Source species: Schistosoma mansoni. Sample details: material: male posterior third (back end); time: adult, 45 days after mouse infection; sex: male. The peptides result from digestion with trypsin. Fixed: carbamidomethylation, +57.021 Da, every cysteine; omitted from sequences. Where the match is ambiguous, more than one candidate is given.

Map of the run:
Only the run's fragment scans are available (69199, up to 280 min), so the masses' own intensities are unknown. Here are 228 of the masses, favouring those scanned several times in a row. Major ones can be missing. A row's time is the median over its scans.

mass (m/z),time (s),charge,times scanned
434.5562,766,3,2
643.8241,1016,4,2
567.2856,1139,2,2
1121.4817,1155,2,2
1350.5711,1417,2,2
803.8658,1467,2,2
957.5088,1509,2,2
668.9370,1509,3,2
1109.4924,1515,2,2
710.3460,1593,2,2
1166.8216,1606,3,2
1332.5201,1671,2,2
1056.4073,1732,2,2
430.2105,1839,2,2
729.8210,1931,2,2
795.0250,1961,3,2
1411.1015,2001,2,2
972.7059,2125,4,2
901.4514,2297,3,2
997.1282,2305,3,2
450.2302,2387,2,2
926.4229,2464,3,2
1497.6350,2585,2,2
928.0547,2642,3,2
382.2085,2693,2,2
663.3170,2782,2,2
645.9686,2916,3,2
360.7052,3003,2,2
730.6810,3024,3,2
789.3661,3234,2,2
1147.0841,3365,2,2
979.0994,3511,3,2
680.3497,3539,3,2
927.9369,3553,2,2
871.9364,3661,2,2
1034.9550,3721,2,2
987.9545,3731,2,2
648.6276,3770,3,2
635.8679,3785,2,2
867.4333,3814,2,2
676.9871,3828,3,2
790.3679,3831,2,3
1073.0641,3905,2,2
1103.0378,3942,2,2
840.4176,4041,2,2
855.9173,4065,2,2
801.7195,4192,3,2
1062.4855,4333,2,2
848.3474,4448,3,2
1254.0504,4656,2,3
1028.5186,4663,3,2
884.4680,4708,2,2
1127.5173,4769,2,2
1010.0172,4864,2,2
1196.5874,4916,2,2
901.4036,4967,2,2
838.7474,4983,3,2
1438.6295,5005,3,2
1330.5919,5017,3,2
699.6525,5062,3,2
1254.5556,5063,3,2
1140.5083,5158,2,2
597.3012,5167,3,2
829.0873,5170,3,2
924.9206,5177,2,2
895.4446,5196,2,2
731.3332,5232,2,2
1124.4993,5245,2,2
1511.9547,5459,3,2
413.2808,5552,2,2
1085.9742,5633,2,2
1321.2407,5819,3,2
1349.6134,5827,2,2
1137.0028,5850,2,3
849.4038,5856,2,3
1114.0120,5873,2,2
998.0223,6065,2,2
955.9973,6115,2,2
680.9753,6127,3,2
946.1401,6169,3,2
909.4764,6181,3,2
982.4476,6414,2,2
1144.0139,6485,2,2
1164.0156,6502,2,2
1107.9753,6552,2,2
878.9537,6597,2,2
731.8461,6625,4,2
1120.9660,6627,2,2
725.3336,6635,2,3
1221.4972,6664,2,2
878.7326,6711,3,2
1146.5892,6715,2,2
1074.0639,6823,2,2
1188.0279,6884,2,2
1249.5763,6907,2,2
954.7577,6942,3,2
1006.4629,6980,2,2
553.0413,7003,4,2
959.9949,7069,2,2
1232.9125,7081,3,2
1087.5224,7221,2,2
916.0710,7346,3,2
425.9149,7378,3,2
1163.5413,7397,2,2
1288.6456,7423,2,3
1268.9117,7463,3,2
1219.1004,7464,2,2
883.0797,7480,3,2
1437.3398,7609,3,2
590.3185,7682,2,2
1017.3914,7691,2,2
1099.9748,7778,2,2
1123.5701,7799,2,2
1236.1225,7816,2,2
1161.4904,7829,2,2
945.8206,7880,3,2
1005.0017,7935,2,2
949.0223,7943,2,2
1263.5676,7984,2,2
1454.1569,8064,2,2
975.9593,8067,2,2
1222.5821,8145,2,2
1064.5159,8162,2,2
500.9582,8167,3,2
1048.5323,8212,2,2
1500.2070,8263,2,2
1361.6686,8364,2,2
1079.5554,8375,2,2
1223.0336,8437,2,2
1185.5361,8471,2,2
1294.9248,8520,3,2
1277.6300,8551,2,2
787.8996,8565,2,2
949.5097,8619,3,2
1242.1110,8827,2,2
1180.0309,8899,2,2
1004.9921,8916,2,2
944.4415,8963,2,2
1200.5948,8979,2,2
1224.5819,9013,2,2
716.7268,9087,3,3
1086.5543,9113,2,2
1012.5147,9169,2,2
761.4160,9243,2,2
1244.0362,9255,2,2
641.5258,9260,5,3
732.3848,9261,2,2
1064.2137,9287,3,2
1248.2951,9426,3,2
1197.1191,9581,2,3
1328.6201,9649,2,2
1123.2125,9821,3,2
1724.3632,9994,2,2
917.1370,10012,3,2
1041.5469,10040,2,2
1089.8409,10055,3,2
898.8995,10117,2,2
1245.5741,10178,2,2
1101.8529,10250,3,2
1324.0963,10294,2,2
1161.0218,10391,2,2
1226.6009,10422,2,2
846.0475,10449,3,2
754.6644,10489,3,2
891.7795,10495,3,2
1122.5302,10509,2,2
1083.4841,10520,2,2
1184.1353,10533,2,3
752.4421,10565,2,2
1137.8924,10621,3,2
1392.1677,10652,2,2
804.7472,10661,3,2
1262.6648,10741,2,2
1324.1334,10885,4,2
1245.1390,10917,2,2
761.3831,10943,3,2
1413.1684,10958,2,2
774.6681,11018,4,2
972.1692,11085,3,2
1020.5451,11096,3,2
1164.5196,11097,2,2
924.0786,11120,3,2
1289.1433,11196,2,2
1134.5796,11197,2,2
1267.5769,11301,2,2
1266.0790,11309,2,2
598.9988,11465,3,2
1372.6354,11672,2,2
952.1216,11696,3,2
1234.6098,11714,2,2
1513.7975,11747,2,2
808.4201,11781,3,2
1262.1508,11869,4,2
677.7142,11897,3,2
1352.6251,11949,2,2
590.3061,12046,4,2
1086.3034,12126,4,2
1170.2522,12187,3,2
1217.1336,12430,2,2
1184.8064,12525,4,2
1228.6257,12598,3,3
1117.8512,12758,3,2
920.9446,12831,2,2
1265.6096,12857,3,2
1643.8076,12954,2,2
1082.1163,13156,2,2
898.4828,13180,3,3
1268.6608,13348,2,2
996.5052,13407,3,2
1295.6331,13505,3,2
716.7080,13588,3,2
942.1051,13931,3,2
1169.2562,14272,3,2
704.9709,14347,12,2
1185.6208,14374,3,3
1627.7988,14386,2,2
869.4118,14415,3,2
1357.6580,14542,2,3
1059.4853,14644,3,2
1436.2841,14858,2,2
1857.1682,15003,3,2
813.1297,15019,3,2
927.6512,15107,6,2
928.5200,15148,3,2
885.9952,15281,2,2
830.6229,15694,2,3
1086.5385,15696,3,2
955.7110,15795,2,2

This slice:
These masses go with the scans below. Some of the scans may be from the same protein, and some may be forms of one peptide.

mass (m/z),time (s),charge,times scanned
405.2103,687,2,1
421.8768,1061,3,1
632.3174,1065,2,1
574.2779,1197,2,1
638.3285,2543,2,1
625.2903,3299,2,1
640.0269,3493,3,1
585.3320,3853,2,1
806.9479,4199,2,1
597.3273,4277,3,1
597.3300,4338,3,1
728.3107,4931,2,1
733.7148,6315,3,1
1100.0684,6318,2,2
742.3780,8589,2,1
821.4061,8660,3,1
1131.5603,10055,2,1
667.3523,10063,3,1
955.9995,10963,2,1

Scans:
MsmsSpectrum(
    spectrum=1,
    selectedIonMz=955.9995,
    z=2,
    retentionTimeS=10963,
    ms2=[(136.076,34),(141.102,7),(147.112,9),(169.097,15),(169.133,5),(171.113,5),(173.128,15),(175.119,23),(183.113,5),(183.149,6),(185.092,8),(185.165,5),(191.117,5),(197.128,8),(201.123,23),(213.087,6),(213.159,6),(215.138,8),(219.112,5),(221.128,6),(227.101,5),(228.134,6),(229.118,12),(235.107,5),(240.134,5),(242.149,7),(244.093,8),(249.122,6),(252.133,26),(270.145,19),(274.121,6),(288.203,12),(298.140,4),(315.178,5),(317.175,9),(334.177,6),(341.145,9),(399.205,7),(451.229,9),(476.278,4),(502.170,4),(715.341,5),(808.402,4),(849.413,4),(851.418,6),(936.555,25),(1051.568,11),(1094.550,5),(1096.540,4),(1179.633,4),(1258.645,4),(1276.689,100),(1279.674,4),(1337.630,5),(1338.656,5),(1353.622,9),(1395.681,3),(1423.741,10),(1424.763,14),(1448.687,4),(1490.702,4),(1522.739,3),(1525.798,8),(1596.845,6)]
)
Shortlist:
- AFPATFPQDFSILTTVR [0.99]
From: Putative collagen alpha-1(V) chain (A0A3Q0KKN8)
Matched peaks: 175.119 -> y1+; 191.117 -> a2+; 219.112 -> b2+; 252.133 -> int PAT-H2O; 270.145 -> int PAT; 341.145 -> int PQD; 476.278 -> y4+; 936.555 -> y8+; 1051.568 -> y9+; 1179.633 -> y10+; 1276.689 -> y11+; 1423.741 -> y12+

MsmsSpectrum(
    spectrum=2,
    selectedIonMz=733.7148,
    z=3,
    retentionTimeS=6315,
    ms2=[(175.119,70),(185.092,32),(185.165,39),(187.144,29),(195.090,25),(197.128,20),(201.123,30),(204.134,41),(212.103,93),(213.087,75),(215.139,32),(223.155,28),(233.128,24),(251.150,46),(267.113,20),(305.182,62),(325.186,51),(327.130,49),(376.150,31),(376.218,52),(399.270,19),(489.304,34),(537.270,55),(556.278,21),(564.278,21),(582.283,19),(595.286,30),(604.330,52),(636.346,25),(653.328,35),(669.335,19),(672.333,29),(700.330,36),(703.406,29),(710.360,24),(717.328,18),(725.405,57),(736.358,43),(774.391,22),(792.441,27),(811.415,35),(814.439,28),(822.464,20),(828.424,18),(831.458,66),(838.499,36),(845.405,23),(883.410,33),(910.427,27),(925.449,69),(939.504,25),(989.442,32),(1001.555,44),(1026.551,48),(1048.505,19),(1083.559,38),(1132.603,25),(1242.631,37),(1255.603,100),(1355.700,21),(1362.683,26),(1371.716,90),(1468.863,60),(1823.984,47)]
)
Shortlist:
- YPDPNIKPNDTIQVDIATGK [0.99]
From: 40S ribosomal protein S4 (G4VS96)
Matched peaks: 204.134 -> y2+; 233.128 -> a2+; 305.182 -> y3+; 325.186 -> int PNI; 327.130 -> int DPN; 376.150 -> b3+; 376.218 -> y4+; 489.304 -> y5+; 537.270 -> int PDPNI; 604.330 -> y6+; 672.333 -> a6+; 700.330 -> b6+; 828.424 -> b7+; 831.458 -> y8+; 1255.603 -> b11+; 1371.716 -> y13+; 1823.984 -> y17+

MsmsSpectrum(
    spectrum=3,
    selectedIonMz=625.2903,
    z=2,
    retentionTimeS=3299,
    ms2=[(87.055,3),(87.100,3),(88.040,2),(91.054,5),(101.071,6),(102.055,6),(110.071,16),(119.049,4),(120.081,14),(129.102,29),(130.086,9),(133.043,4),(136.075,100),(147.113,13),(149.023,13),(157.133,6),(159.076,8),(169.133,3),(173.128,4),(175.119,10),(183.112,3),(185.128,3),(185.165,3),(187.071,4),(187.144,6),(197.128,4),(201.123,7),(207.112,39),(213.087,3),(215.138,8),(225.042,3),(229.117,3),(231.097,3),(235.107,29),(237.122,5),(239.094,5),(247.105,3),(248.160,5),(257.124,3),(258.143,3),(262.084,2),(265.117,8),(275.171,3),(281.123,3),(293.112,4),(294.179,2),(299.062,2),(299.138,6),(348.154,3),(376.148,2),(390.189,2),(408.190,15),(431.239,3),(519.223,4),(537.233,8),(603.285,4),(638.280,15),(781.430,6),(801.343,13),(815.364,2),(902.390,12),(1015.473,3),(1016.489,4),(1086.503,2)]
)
Shortlist:
- YALTYTECTK [0.99]
From: 40S ribosomal protein S4 (G4VS96)
Matched peaks: 102.055 -> Imm-E; 129.102 -> y1-H2O+; 130.086 -> y1-NH3+; 133.043 -> Imm-C(cam); 136.075 -> Imm-Y; 147.113 -> y1+; 157.133 -> int AL-CO; 185.128 -> int AL; 187.144 -> int LT-CO; 197.128 -> int LT-H2O; 207.112 -> a2+; 213.087 -> int TE-H2O; 215.138 -> int LT; 231.097 -> int TE; 235.107 -> b2+; 237.122 -> int TY-CO; 247.105 -> int TY-H2O; 248.160 -> y2+; 262.084 -> int CT; 265.117 -> int TY; 408.190 -> y3+; 519.223 -> y4-H2O+; 537.233 -> y4+; 638.280 -> y5+; 801.343 -> y6+; 902.390 -> y7+; 1015.473 -> y8+; 1086.503 -> y9+

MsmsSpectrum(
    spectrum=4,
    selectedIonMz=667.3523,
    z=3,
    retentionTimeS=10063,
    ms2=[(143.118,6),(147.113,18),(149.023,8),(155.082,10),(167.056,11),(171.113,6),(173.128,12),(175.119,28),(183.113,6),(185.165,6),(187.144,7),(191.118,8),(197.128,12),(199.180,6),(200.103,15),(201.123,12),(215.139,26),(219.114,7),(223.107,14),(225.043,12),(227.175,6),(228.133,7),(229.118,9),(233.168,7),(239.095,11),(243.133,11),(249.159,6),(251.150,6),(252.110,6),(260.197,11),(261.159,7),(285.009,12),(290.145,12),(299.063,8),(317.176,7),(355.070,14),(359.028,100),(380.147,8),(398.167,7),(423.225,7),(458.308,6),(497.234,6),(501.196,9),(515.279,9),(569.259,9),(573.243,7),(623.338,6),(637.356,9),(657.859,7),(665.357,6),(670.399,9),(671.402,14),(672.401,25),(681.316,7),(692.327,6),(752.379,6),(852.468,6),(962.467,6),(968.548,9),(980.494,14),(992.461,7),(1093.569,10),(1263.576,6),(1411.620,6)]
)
Shortlist:
- GAAFSDVAEAIHEEVTILK [0.75]
- none of these [0.25]
From: Sly1-related (A0A3Q0KII1), if the peptide is right
Matched peaks: 147.113 -> y1+; 187.144 -> y3++; 200.103 -> b3+; 260.197 -> y2+; 968.548 -> y8+

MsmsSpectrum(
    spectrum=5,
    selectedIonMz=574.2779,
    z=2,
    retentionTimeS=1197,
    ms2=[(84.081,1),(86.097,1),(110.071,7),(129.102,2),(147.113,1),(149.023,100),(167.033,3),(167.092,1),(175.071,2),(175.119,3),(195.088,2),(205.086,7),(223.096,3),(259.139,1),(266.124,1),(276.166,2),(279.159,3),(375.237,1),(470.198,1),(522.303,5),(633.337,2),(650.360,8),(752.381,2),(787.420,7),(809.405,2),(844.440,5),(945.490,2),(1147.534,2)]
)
Shortlist:
- DSTGHQFVTR [0.99]
From: 40S ribosomal protein S4 (G4VS96)
Matched peaks: 110.071 -> Imm-H; 175.071 -> a2+; 175.119 -> y1+; 259.139 -> y2-NH3+; 276.166 -> y2+; 375.237 -> y3+; 522.303 -> y4+; 633.337 -> y5-NH3+; 650.360 -> y5+; 787.420 -> y6+; 844.440 -> y7+; 945.490 -> y8+

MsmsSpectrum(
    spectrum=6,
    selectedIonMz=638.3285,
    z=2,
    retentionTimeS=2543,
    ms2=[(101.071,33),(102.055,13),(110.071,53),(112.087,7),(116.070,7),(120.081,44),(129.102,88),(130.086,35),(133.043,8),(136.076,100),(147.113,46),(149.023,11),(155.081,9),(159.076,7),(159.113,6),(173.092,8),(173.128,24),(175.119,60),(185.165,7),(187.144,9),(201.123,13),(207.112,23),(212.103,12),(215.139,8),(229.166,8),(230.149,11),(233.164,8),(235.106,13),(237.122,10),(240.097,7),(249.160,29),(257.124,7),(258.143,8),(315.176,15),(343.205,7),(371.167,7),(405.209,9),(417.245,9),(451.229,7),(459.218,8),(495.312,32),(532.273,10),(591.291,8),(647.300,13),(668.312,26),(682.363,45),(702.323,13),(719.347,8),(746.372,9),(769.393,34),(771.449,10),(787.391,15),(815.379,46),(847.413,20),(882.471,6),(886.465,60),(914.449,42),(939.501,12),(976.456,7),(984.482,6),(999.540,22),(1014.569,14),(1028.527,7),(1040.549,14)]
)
Shortlist:
- YATGLSPQNPAR as its M+1 isotope [0.99]
From: Putative collagen alpha-1(V) chain (A0A3Q0KKN8)
Matched peaks: 101.071 -> Imm-Q; 112.087 -> Imm-R-NH3; 136.076 -> Imm-Y; 175.119 -> y1+; 207.112 -> a2+; 235.106 -> b2+; 258.143 -> int GLS; 343.205 -> y3+; 682.363 -> y6+; 769.393 -> y7+; 882.471 -> y8+; 914.449 -> b9-H2O+; 939.501 -> y9+; 1040.549 -> y10+

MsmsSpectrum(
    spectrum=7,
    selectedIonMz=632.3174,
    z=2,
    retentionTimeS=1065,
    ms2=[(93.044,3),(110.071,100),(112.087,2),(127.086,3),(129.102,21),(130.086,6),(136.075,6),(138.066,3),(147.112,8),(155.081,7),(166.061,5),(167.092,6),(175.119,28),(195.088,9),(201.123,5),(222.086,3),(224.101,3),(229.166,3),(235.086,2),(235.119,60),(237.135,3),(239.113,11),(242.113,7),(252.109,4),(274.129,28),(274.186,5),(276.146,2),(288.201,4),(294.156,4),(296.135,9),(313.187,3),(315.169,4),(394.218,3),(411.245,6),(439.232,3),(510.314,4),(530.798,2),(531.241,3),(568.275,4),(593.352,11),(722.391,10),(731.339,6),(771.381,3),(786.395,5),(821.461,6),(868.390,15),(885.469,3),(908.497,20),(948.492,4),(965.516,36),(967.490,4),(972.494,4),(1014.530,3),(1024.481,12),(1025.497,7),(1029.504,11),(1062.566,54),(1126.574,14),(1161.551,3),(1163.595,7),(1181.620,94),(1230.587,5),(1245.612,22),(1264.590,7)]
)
Shortlist:
- HPGSVEM[Oxidation]VHVR [0.99]
From: 40S ribosomal protein S4 (G4VS96)
Matched peaks: 110.071 -> Imm-H; 112.087 -> Imm-R-NH3; 175.119 -> y1+; 224.101 -> int PGS-H2O; 235.119 -> b2+; 242.113 -> int PGS; 274.129 -> b3-H2O+; 274.186 -> y2+; 394.218 -> y3-NH3+; 411.245 -> y3+; 510.314 -> y4+; 593.352 -> y5-CH4SO+; 722.391 -> y6-CH4SO+; 786.395 -> y6+; 821.461 -> y7-CH4SO+; 885.469 -> y7+; 908.497 -> y8-CH4SO+; 965.516 -> y9-CH4SO+; 972.494 -> y8+; 1029.504 -> y9+; 1062.566 -> y10-CH4SO+; 1126.574 -> y10+

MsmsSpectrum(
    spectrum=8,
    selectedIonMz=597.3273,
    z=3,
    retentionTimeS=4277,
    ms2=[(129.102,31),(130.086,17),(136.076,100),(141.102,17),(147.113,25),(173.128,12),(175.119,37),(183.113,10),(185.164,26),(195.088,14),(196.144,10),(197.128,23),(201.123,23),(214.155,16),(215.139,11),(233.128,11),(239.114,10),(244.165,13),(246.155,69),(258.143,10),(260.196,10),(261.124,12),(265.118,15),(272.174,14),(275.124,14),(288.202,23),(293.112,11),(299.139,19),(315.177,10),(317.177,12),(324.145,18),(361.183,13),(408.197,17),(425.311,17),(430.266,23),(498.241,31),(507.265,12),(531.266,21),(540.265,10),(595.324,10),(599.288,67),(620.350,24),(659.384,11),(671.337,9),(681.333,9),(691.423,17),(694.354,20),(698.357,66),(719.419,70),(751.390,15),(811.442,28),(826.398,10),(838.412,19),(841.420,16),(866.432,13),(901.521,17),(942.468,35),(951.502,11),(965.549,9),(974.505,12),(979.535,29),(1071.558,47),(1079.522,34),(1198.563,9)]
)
Shortlist:
- VLVGHGGVPYIVTHDAR [0.98]
From: 40S ribosomal protein S4 (G4VS96)
Matched peaks: 136.076 -> Imm-Y; 173.128 -> int VT-CO; 175.119 -> y1+; 183.113 -> int VT-H2O; 185.164 -> a2+; 195.088 -> int GH; 197.128 -> int VP; 201.123 -> int VT; 233.128 -> int PY-CO; 239.114 -> int TH; 246.155 -> y2+; 261.124 -> int PY; 361.183 -> y3+; 498.241 -> y4+; 599.288 -> y5+; 620.350 -> b7+; 681.333 -> y6-NH3+; 691.423 -> a8+; 698.357 -> y6+; 719.419 -> b8+; 811.442 -> y7+; 974.505 -> y8+; 979.535 -> b10+; 1071.558 -> y9+

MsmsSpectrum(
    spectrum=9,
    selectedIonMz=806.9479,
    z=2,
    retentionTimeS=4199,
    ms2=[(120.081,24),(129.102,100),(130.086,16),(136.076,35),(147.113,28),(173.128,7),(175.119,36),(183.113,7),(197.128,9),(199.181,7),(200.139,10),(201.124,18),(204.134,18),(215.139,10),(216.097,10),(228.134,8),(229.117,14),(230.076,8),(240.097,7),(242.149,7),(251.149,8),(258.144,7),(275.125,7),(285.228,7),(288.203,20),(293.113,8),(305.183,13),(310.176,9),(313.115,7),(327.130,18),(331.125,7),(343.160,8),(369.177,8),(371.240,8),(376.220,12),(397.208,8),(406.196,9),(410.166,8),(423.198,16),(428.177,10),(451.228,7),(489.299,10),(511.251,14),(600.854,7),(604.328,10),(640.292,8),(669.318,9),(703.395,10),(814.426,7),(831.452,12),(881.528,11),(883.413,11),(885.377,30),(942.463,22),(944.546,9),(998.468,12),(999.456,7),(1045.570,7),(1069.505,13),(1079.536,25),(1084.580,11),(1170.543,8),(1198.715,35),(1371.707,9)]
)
Against scan 2, the neutral mass is about 586.24 Da lighter. Shared peaks include that scan's y2+, y3+, y4+, y5+, y6+, y8+ and y13+.
Shortlist:
- IKPNDTIQVDIATGK [0.99]
From: 40S ribosomal protein S4 (G4VS96)
Matched peaks: 129.102 -> y1-H2O+; 130.086 -> y1-NH3+; 147.113 -> y1+; 204.134 -> y2+; 305.183 -> y3+; 376.220 -> y4+; 489.299 -> y5+; 604.328 -> y6+; 703.395 -> y7+; 814.426 -> y8-NH3+; 831.452 -> y8+; 944.546 -> y9+; 1045.570 -> y10+; 1371.707 -> y13+

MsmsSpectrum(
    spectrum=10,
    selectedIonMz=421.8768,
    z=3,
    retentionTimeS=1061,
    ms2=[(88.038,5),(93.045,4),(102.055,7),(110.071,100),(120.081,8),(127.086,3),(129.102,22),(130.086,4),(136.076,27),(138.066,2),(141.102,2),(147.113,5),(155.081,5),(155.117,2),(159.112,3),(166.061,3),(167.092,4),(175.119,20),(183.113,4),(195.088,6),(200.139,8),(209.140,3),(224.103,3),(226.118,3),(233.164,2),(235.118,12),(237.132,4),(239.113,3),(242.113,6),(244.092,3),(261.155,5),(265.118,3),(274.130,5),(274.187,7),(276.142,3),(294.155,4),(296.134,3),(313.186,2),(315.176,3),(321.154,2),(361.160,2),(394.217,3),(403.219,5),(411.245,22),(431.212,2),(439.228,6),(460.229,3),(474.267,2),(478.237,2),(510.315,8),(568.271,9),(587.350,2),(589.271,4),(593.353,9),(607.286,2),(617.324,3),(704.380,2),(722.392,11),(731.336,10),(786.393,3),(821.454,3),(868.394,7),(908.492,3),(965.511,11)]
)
Same neutral mass as scan 7, at another charge and at about the same time. The peaks in common include scan 7's b2+, y1+, y2+, y3+, y4+ and y6+.
Shortlist:
- HPGSVEM[Oxidation]VHVR [0.90]
From: 40S ribosomal protein S4 (G4VS96)
Matched peaks: 102.055 -> Imm-E; 110.071 -> Imm-H; 127.086 -> int PG-CO; 155.081 -> int PG; 175.119 -> y1+; 209.140 -> int VH-CO; 224.103 -> int PGS-H2O; 235.118 -> b2+; 237.132 -> int VH; 242.113 -> int PGS; 274.130 -> b3-H2O+; 274.187 -> y2+; 361.160 -> b4-H2O+; 394.217 -> y3-NH3+; 411.245 -> y3+; 460.229 -> b5-H2O+; 478.237 -> b5+; 510.315 -> y4+; 589.271 -> b6-H2O+; 593.353 -> y5-CH4SO+; 607.286 -> b6+; 722.392 -> y6-CH4SO+; 786.393 -> y6+; 908.492 -> y8-CH4SO+; 965.511 -> y9-CH4SO+
Further peaks fit a co-eluting peptide: THGVHYETYR (3+), giving 239.113 -> b2+; 296.134 -> b3+; 439.228 -> y3+; 568.271 -> y4+; 731.336 -> y5+; 868.394 -> y6+

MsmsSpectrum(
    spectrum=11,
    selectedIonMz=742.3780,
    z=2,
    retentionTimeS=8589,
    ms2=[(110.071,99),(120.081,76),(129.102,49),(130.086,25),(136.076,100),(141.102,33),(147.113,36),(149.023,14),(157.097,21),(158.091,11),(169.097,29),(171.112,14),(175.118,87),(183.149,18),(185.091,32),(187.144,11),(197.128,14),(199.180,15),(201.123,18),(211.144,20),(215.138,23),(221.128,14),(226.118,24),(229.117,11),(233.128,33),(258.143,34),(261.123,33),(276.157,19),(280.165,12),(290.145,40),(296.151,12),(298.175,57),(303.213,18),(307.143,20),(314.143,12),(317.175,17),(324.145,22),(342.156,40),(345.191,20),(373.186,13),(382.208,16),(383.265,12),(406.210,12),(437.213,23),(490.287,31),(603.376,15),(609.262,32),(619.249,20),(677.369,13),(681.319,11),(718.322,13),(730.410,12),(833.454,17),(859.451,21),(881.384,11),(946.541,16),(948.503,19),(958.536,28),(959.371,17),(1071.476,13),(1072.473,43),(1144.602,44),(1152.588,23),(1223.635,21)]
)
Shortlist:
- YPAGFMDVITIEK [0.99]
From: 40S ribosomal protein S4 (G4VS96)
Matched peaks: 120.081 -> Imm-F; 129.102 -> y1-H2O+; 130.086 -> y1-NH3+; 136.076 -> Imm-Y; 147.113 -> y1+; 226.118 -> int PAG; 233.128 -> a2+; 258.143 -> y2-H2O+; 261.123 -> b2+; 276.157 -> y2+; 373.186 -> int PAGF; 490.287 -> y4+; 603.376 -> y5+; 881.384 -> b8+; 948.503 -> y8+; 1152.588 -> y10+; 1223.635 -> y11+

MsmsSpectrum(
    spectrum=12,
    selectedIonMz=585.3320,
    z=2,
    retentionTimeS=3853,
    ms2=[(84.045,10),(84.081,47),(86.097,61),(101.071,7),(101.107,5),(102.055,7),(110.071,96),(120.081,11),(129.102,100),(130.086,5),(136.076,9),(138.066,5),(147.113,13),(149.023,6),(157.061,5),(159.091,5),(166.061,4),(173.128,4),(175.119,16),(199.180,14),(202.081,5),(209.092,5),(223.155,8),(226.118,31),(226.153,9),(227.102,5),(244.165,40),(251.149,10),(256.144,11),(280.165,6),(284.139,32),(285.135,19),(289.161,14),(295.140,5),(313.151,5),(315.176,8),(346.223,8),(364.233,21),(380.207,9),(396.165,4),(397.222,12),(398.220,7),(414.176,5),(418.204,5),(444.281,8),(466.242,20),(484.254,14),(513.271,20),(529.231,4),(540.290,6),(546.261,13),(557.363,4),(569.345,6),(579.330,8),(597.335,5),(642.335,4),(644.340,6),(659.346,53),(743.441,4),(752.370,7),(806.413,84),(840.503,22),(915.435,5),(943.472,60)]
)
Shortlist:
- SNKPWISLPK [0.90]
From: 40S ribosomal protein S4 (G4VS96)
Matched peaks: 84.081 -> Imm-K-NH3; 86.097 -> Imm-L/I; 101.107 -> Imm-K; 129.102 -> y1-H2O+; 130.086 -> y1-NH3+; 147.113 -> y1+; 159.091 -> Imm-W; 202.081 -> b2+; 226.153 -> y2-H2O+; 244.165 -> y2+; 313.151 -> b3-NH3+; 444.281 -> y4+; 557.363 -> y5+; 743.441 -> y6+; 840.503 -> y7+
Further peaks fit a co-eluting peptide: LLHFLQEGGR (2+), giving 175.119 -> y1+; 289.161 -> y3+; 364.233 -> b3+; 418.204 -> y4+; 546.261 -> y5+; 659.346 -> y6+; 806.413 -> y7+; 943.472 -> y8+

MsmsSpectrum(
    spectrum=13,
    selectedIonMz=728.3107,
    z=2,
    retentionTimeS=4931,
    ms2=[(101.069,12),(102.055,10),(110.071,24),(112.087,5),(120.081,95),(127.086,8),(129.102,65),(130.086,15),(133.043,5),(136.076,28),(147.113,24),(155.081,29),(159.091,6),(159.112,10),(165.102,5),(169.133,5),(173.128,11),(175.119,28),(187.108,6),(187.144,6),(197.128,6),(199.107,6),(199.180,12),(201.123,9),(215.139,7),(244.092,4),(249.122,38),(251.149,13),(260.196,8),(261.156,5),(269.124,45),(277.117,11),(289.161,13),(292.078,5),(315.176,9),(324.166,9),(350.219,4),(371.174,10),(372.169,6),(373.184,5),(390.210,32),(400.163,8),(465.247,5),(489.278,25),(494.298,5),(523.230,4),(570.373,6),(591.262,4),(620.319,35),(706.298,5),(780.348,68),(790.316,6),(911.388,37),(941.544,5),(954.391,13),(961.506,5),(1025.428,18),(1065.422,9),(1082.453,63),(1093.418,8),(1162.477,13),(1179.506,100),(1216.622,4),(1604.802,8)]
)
Shortlist:
- FEPGNMCMVTGGR [0.99]
From: 40S ribosomal protein S4 (G4VS96)
Matched peaks: 102.055 -> Imm-E; 112.087 -> Imm-R-NH3; 120.081 -> Imm-F; 127.086 -> int PG-CO; 133.043 -> Imm-C(cam); 155.081 -> int PG; 173.128 -> int VT-CO; 175.119 -> y1+; 201.123 -> int VT; 249.122 -> a2+; 269.124 -> int PGN; 277.117 -> b2+; 289.161 -> y3+; 292.078 -> int MC; 373.184 -> y4-NH3+; 390.210 -> y4+; 400.163 -> int PGNM; 489.278 -> y5+; 620.319 -> y6+; 780.348 -> y7+; 911.388 -> y8+; 1025.428 -> y9+; 1065.422 -> y10-NH3+; 1082.453 -> y10+; 1162.477 -> y11-NH3+; 1179.506 -> y11+

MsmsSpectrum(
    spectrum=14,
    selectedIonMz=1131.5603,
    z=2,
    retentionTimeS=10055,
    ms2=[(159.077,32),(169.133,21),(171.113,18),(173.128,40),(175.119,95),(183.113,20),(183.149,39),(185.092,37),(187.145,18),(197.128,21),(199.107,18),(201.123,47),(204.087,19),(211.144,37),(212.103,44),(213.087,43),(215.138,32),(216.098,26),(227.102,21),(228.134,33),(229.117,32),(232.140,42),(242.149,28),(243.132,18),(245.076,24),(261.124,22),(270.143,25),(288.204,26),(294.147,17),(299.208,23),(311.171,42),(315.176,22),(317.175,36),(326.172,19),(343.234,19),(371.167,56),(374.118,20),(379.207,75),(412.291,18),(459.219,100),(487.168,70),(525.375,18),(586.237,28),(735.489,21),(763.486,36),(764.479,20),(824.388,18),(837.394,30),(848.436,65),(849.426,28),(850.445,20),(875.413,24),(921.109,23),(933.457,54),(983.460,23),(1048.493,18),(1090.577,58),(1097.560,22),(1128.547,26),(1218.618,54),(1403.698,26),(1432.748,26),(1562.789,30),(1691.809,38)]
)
Shortlist:
- SAAIQTEETLEQINQNIFGR [0.90]
From: Putative collagen alpha-1(V) chain (A0A3Q0KKN8)
Matched peaks: 159.077 -> b2+; 175.119 -> y1+; 212.103 -> b3-H2O+; 232.140 -> y2+; 379.207 -> y3+; 848.436 -> y7+; 1218.618 -> y10+; 1432.748 -> y12+

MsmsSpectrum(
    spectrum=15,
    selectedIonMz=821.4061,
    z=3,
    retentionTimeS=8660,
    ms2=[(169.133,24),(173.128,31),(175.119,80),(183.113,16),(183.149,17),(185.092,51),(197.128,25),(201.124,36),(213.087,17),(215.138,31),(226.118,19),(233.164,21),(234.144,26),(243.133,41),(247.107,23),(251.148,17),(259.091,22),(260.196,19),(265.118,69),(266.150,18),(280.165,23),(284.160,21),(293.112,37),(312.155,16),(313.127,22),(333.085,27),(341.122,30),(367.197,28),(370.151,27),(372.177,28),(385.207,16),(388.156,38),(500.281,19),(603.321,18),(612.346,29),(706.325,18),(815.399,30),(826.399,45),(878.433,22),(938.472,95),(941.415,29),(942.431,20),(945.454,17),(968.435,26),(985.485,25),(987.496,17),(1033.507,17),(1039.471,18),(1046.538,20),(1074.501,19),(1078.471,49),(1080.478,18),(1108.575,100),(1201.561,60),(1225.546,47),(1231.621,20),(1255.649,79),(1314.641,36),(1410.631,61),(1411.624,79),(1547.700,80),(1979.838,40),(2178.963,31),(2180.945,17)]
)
Shortlist:
- EYLEEIAQTALSENCVHQISK [0.90]
From: Sly1-related (A0A3Q0KII1)
Matched peaks: 234.144 -> y2+; 265.118 -> a2+; 293.112 -> b2+; 612.346 -> y5+; 815.399 -> precursor-H2O+++; 985.485 -> y8+; 1201.561 -> y10+; 1314.641 -> y11+
Further peaks fit a co-eluting peptide: SPVTVCGDVHGQFHDMMELFR (3+), giving 175.119 -> y1+; 185.092 -> b2+; 284.160 -> b3+; 385.207 -> b4+; 941.415 -> y7+; 1078.471 -> y8+; 1225.546 -> y9+; 1410.631 -> y11+

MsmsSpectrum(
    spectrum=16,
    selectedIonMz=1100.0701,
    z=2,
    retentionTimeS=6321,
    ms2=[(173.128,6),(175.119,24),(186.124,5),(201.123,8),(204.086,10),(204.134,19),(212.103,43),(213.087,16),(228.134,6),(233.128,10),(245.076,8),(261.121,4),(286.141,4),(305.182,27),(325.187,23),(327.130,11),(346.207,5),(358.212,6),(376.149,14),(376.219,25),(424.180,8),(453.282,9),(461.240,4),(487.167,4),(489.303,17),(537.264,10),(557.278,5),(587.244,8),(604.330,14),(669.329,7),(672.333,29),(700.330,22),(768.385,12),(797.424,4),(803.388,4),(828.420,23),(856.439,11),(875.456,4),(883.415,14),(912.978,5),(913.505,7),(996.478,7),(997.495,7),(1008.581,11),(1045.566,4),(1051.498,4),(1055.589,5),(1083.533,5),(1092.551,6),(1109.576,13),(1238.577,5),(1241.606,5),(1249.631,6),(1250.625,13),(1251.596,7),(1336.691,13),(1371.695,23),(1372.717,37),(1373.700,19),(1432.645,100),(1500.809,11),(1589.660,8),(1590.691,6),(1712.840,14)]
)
Same neutral mass as scan 2, in a different charge state and at about the same time. Shared peaks include that scan's b6+, b7+, y2+, y3+, y4+, y5+, y6+ and y13+.
Shortlist:
- YPDPNIKPNDTIQVDIATGK [0.99]
From: 40S ribosomal protein S4 (G4VS96)
Matched peaks: 186.124 -> y2-H2O+; 204.134 -> y2+; 233.128 -> a2+; 261.121 -> b2+; 305.182 -> y3+; 325.187 -> int PNI; 327.130 -> int DPN; 358.212 -> y4-H2O+; 376.149 -> b3+; 376.219 -> y4+; 424.180 -> int PDPN; 453.282 -> int PNIK; 489.303 -> y5+; 537.264 -> int PDPNI; 587.244 -> b5+; 604.330 -> y6+; 672.333 -> a6+; 700.330 -> b6+; 828.420 -> b7+; 1238.577 -> b11-NH3+; 1371.695 -> y13+

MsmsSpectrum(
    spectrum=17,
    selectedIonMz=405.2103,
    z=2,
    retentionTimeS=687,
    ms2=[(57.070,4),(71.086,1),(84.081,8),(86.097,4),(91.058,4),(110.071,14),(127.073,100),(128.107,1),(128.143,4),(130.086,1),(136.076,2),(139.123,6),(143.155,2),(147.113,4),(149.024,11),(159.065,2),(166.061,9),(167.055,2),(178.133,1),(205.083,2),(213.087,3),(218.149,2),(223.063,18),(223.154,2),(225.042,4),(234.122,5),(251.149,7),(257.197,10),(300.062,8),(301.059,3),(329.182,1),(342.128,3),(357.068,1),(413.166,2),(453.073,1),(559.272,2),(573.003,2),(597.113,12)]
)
Shortlist:
- IHPDEAK [0.90]
From: 40S ribosomal protein S4 (G4VS96)
Matched peaks: 84.081 -> Imm-K-NH3; 86.097 -> Imm-L/I; 110.071 -> Imm-H; 130.086 -> y1-NH3+; 147.113 -> y1+; 218.149 -> y2+; 223.154 -> a2+; 251.149 -> b2+; 329.182 -> y3-H2O+; 559.272 -> y5+

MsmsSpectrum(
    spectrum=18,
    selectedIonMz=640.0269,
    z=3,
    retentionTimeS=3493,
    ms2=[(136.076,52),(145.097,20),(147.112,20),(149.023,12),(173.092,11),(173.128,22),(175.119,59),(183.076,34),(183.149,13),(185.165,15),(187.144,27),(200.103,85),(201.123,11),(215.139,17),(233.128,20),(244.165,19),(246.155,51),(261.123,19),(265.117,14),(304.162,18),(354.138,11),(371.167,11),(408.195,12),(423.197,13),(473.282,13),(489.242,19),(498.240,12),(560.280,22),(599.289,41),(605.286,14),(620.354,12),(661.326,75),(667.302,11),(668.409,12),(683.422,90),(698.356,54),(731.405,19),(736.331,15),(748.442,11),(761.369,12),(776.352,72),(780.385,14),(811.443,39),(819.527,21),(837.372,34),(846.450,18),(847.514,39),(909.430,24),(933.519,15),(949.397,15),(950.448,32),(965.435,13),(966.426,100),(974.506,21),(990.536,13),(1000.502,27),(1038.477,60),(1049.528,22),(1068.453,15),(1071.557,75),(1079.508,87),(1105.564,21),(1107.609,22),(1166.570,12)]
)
Relative to scan 8, this peptide measures about 128.10 Da heavier. Recurring here: scan 8's y1+, y2+, y4+, y5+, y6+, y7+, y8+ and y9+. Moved by the same mass: that scan's b7+ to 748.442 (b8+ here), b8+ to 847.514 (b9+ here).
Shortlist:
- KVLVGHGGVPYIVTHDAR [0.99]
From: 40S ribosomal protein S4 (G4VS96)
Matched peaks: 136.076 -> Imm-Y; 175.119 -> y1+; 246.155 -> y2+; 354.138 -> int THD; 498.240 -> y4+; 599.289 -> y5+; 698.356 -> y6+; 748.442 -> b8+; 811.443 -> y7+; 847.514 -> b9+; 974.506 -> y8+; 1071.557 -> y9+

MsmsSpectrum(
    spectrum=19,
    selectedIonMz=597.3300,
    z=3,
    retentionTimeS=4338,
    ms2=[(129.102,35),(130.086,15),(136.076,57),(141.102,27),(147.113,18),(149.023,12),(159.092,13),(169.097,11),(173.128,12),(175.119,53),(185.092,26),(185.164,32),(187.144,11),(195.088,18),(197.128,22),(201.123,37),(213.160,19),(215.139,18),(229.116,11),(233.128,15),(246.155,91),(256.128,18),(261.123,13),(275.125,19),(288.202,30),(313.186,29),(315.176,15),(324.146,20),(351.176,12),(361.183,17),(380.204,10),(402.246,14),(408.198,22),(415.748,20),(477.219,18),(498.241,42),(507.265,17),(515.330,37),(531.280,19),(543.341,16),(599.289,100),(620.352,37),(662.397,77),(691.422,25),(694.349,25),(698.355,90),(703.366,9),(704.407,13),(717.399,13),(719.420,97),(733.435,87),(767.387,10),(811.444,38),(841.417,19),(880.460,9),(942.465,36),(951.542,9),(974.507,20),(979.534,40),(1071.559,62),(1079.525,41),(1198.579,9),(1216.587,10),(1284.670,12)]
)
The same precursor as scan 8. The peaks in common include that scan's y2+, y3+, y4+, y5+, y6+, y7+, y8+ and y9+.
Shortlist:
- VLVGHGGVPYIVTHDAR [0.99]
From: 40S ribosomal protein S4 (G4VS96)
Matched peaks: 136.076 -> Imm-Y; 173.128 -> int VT-CO; 175.119 -> y1+; 185.164 -> a2+; 195.088 -> int GH; 197.128 -> int VP; 201.123 -> int VT; 213.160 -> b2+; 233.128 -> int PY-CO; 246.155 -> y2+; 261.123 -> int PY; 351.176 -> int VGHG; 361.183 -> y3+; 498.241 -> y4+; 599.289 -> y5+; 620.352 -> b7+; 691.422 -> a8+; 698.355 -> y6+; 719.420 -> b8+; 811.444 -> y7+; 951.542 -> a10+; 974.507 -> y8+; 979.534 -> b10+; 1071.559 -> y9+; 1284.670 -> y12+

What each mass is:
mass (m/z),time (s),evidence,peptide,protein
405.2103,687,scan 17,IHPDEAK,40S ribosomal protein S4 (G4VS96)
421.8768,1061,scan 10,HPGSVEM[Oxidation]VHVR,40S ribosomal protein S4 (G4VS96)
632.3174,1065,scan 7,HPGSVEM[Oxidation]VHVR,40S ribosomal protein S4 (G4VS96)
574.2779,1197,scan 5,DSTGHQFVTR,40S ribosomal protein S4 (G4VS96)
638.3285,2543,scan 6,YATGLSPQNPAR as its M+1 isotope,Putative collagen alpha-1(V) chain (A0A3Q0KKN8)
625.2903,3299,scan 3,YALTYTECTK,40S ribosomal protein S4 (G4VS96)
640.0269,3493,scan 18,KVLVGHGGVPYIVTHDAR,40S ribosomal protein S4 (G4VS96)
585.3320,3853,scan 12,SNKPWISLPK,40S ribosomal protein S4 (G4VS96)
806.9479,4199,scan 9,IKPNDTIQVDIATGK,40S ribosomal protein S4 (G4VS96)
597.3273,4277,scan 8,VLVGHGGVPYIVTHDAR,40S ribosomal protein S4 (G4VS96)
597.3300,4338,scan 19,VLVGHGGVPYIVTHDAR,40S ribosomal protein S4 (G4VS96)
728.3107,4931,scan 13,FEPGNMCMVTGGR,40S ribosomal protein S4 (G4VS96)
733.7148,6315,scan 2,YPDPNIKPNDTIQVDIATGK,40S ribosomal protein S4 (G4VS96)
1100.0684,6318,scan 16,YPDPNIKPNDTIQVDIATGK,40S ribosomal protein S4 (G4VS96)
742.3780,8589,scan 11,YPAGFMDVITIEK,40S ribosomal protein S4 (G4VS96)
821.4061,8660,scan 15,EYLEEIAQTALSENCVHQISK,Sly1-related (A0A3Q0KII1)
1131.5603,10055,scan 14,SAAIQTEETLEQINQNIFGR,Putative collagen alpha-1(V) chain (A0A3Q0KKN8)
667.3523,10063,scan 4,GAAFSDVAEAIHEEVTILK (uncertain),"Sly1-related (A0A3Q0KII1), if the peptide is right"
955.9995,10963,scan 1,AFPATFPQDFSILTTVR,Putative collagen alpha-1(V) chain (A0A3Q0KKN8)

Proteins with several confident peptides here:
- Scans 1, 6 and 14: 3 peptides of Putative collagen alpha-1(V) chain (A0A3Q0KKN8). These scans cover residues 115-131, 1389-1408 and 1421-1432 of its 1662 residues.
- Scans 2, 3, 5, 7, 8, 9, 10, 11, 12, 13, 16, 17, 18 and 19: 11 peptides of 40S ribosomal protein S4 (G4VS96). These scans cover residues 55-64, 83-95, 115-121, 129-146, 150-169, 176-188, 202-222 and 232-241 of its 264 residues.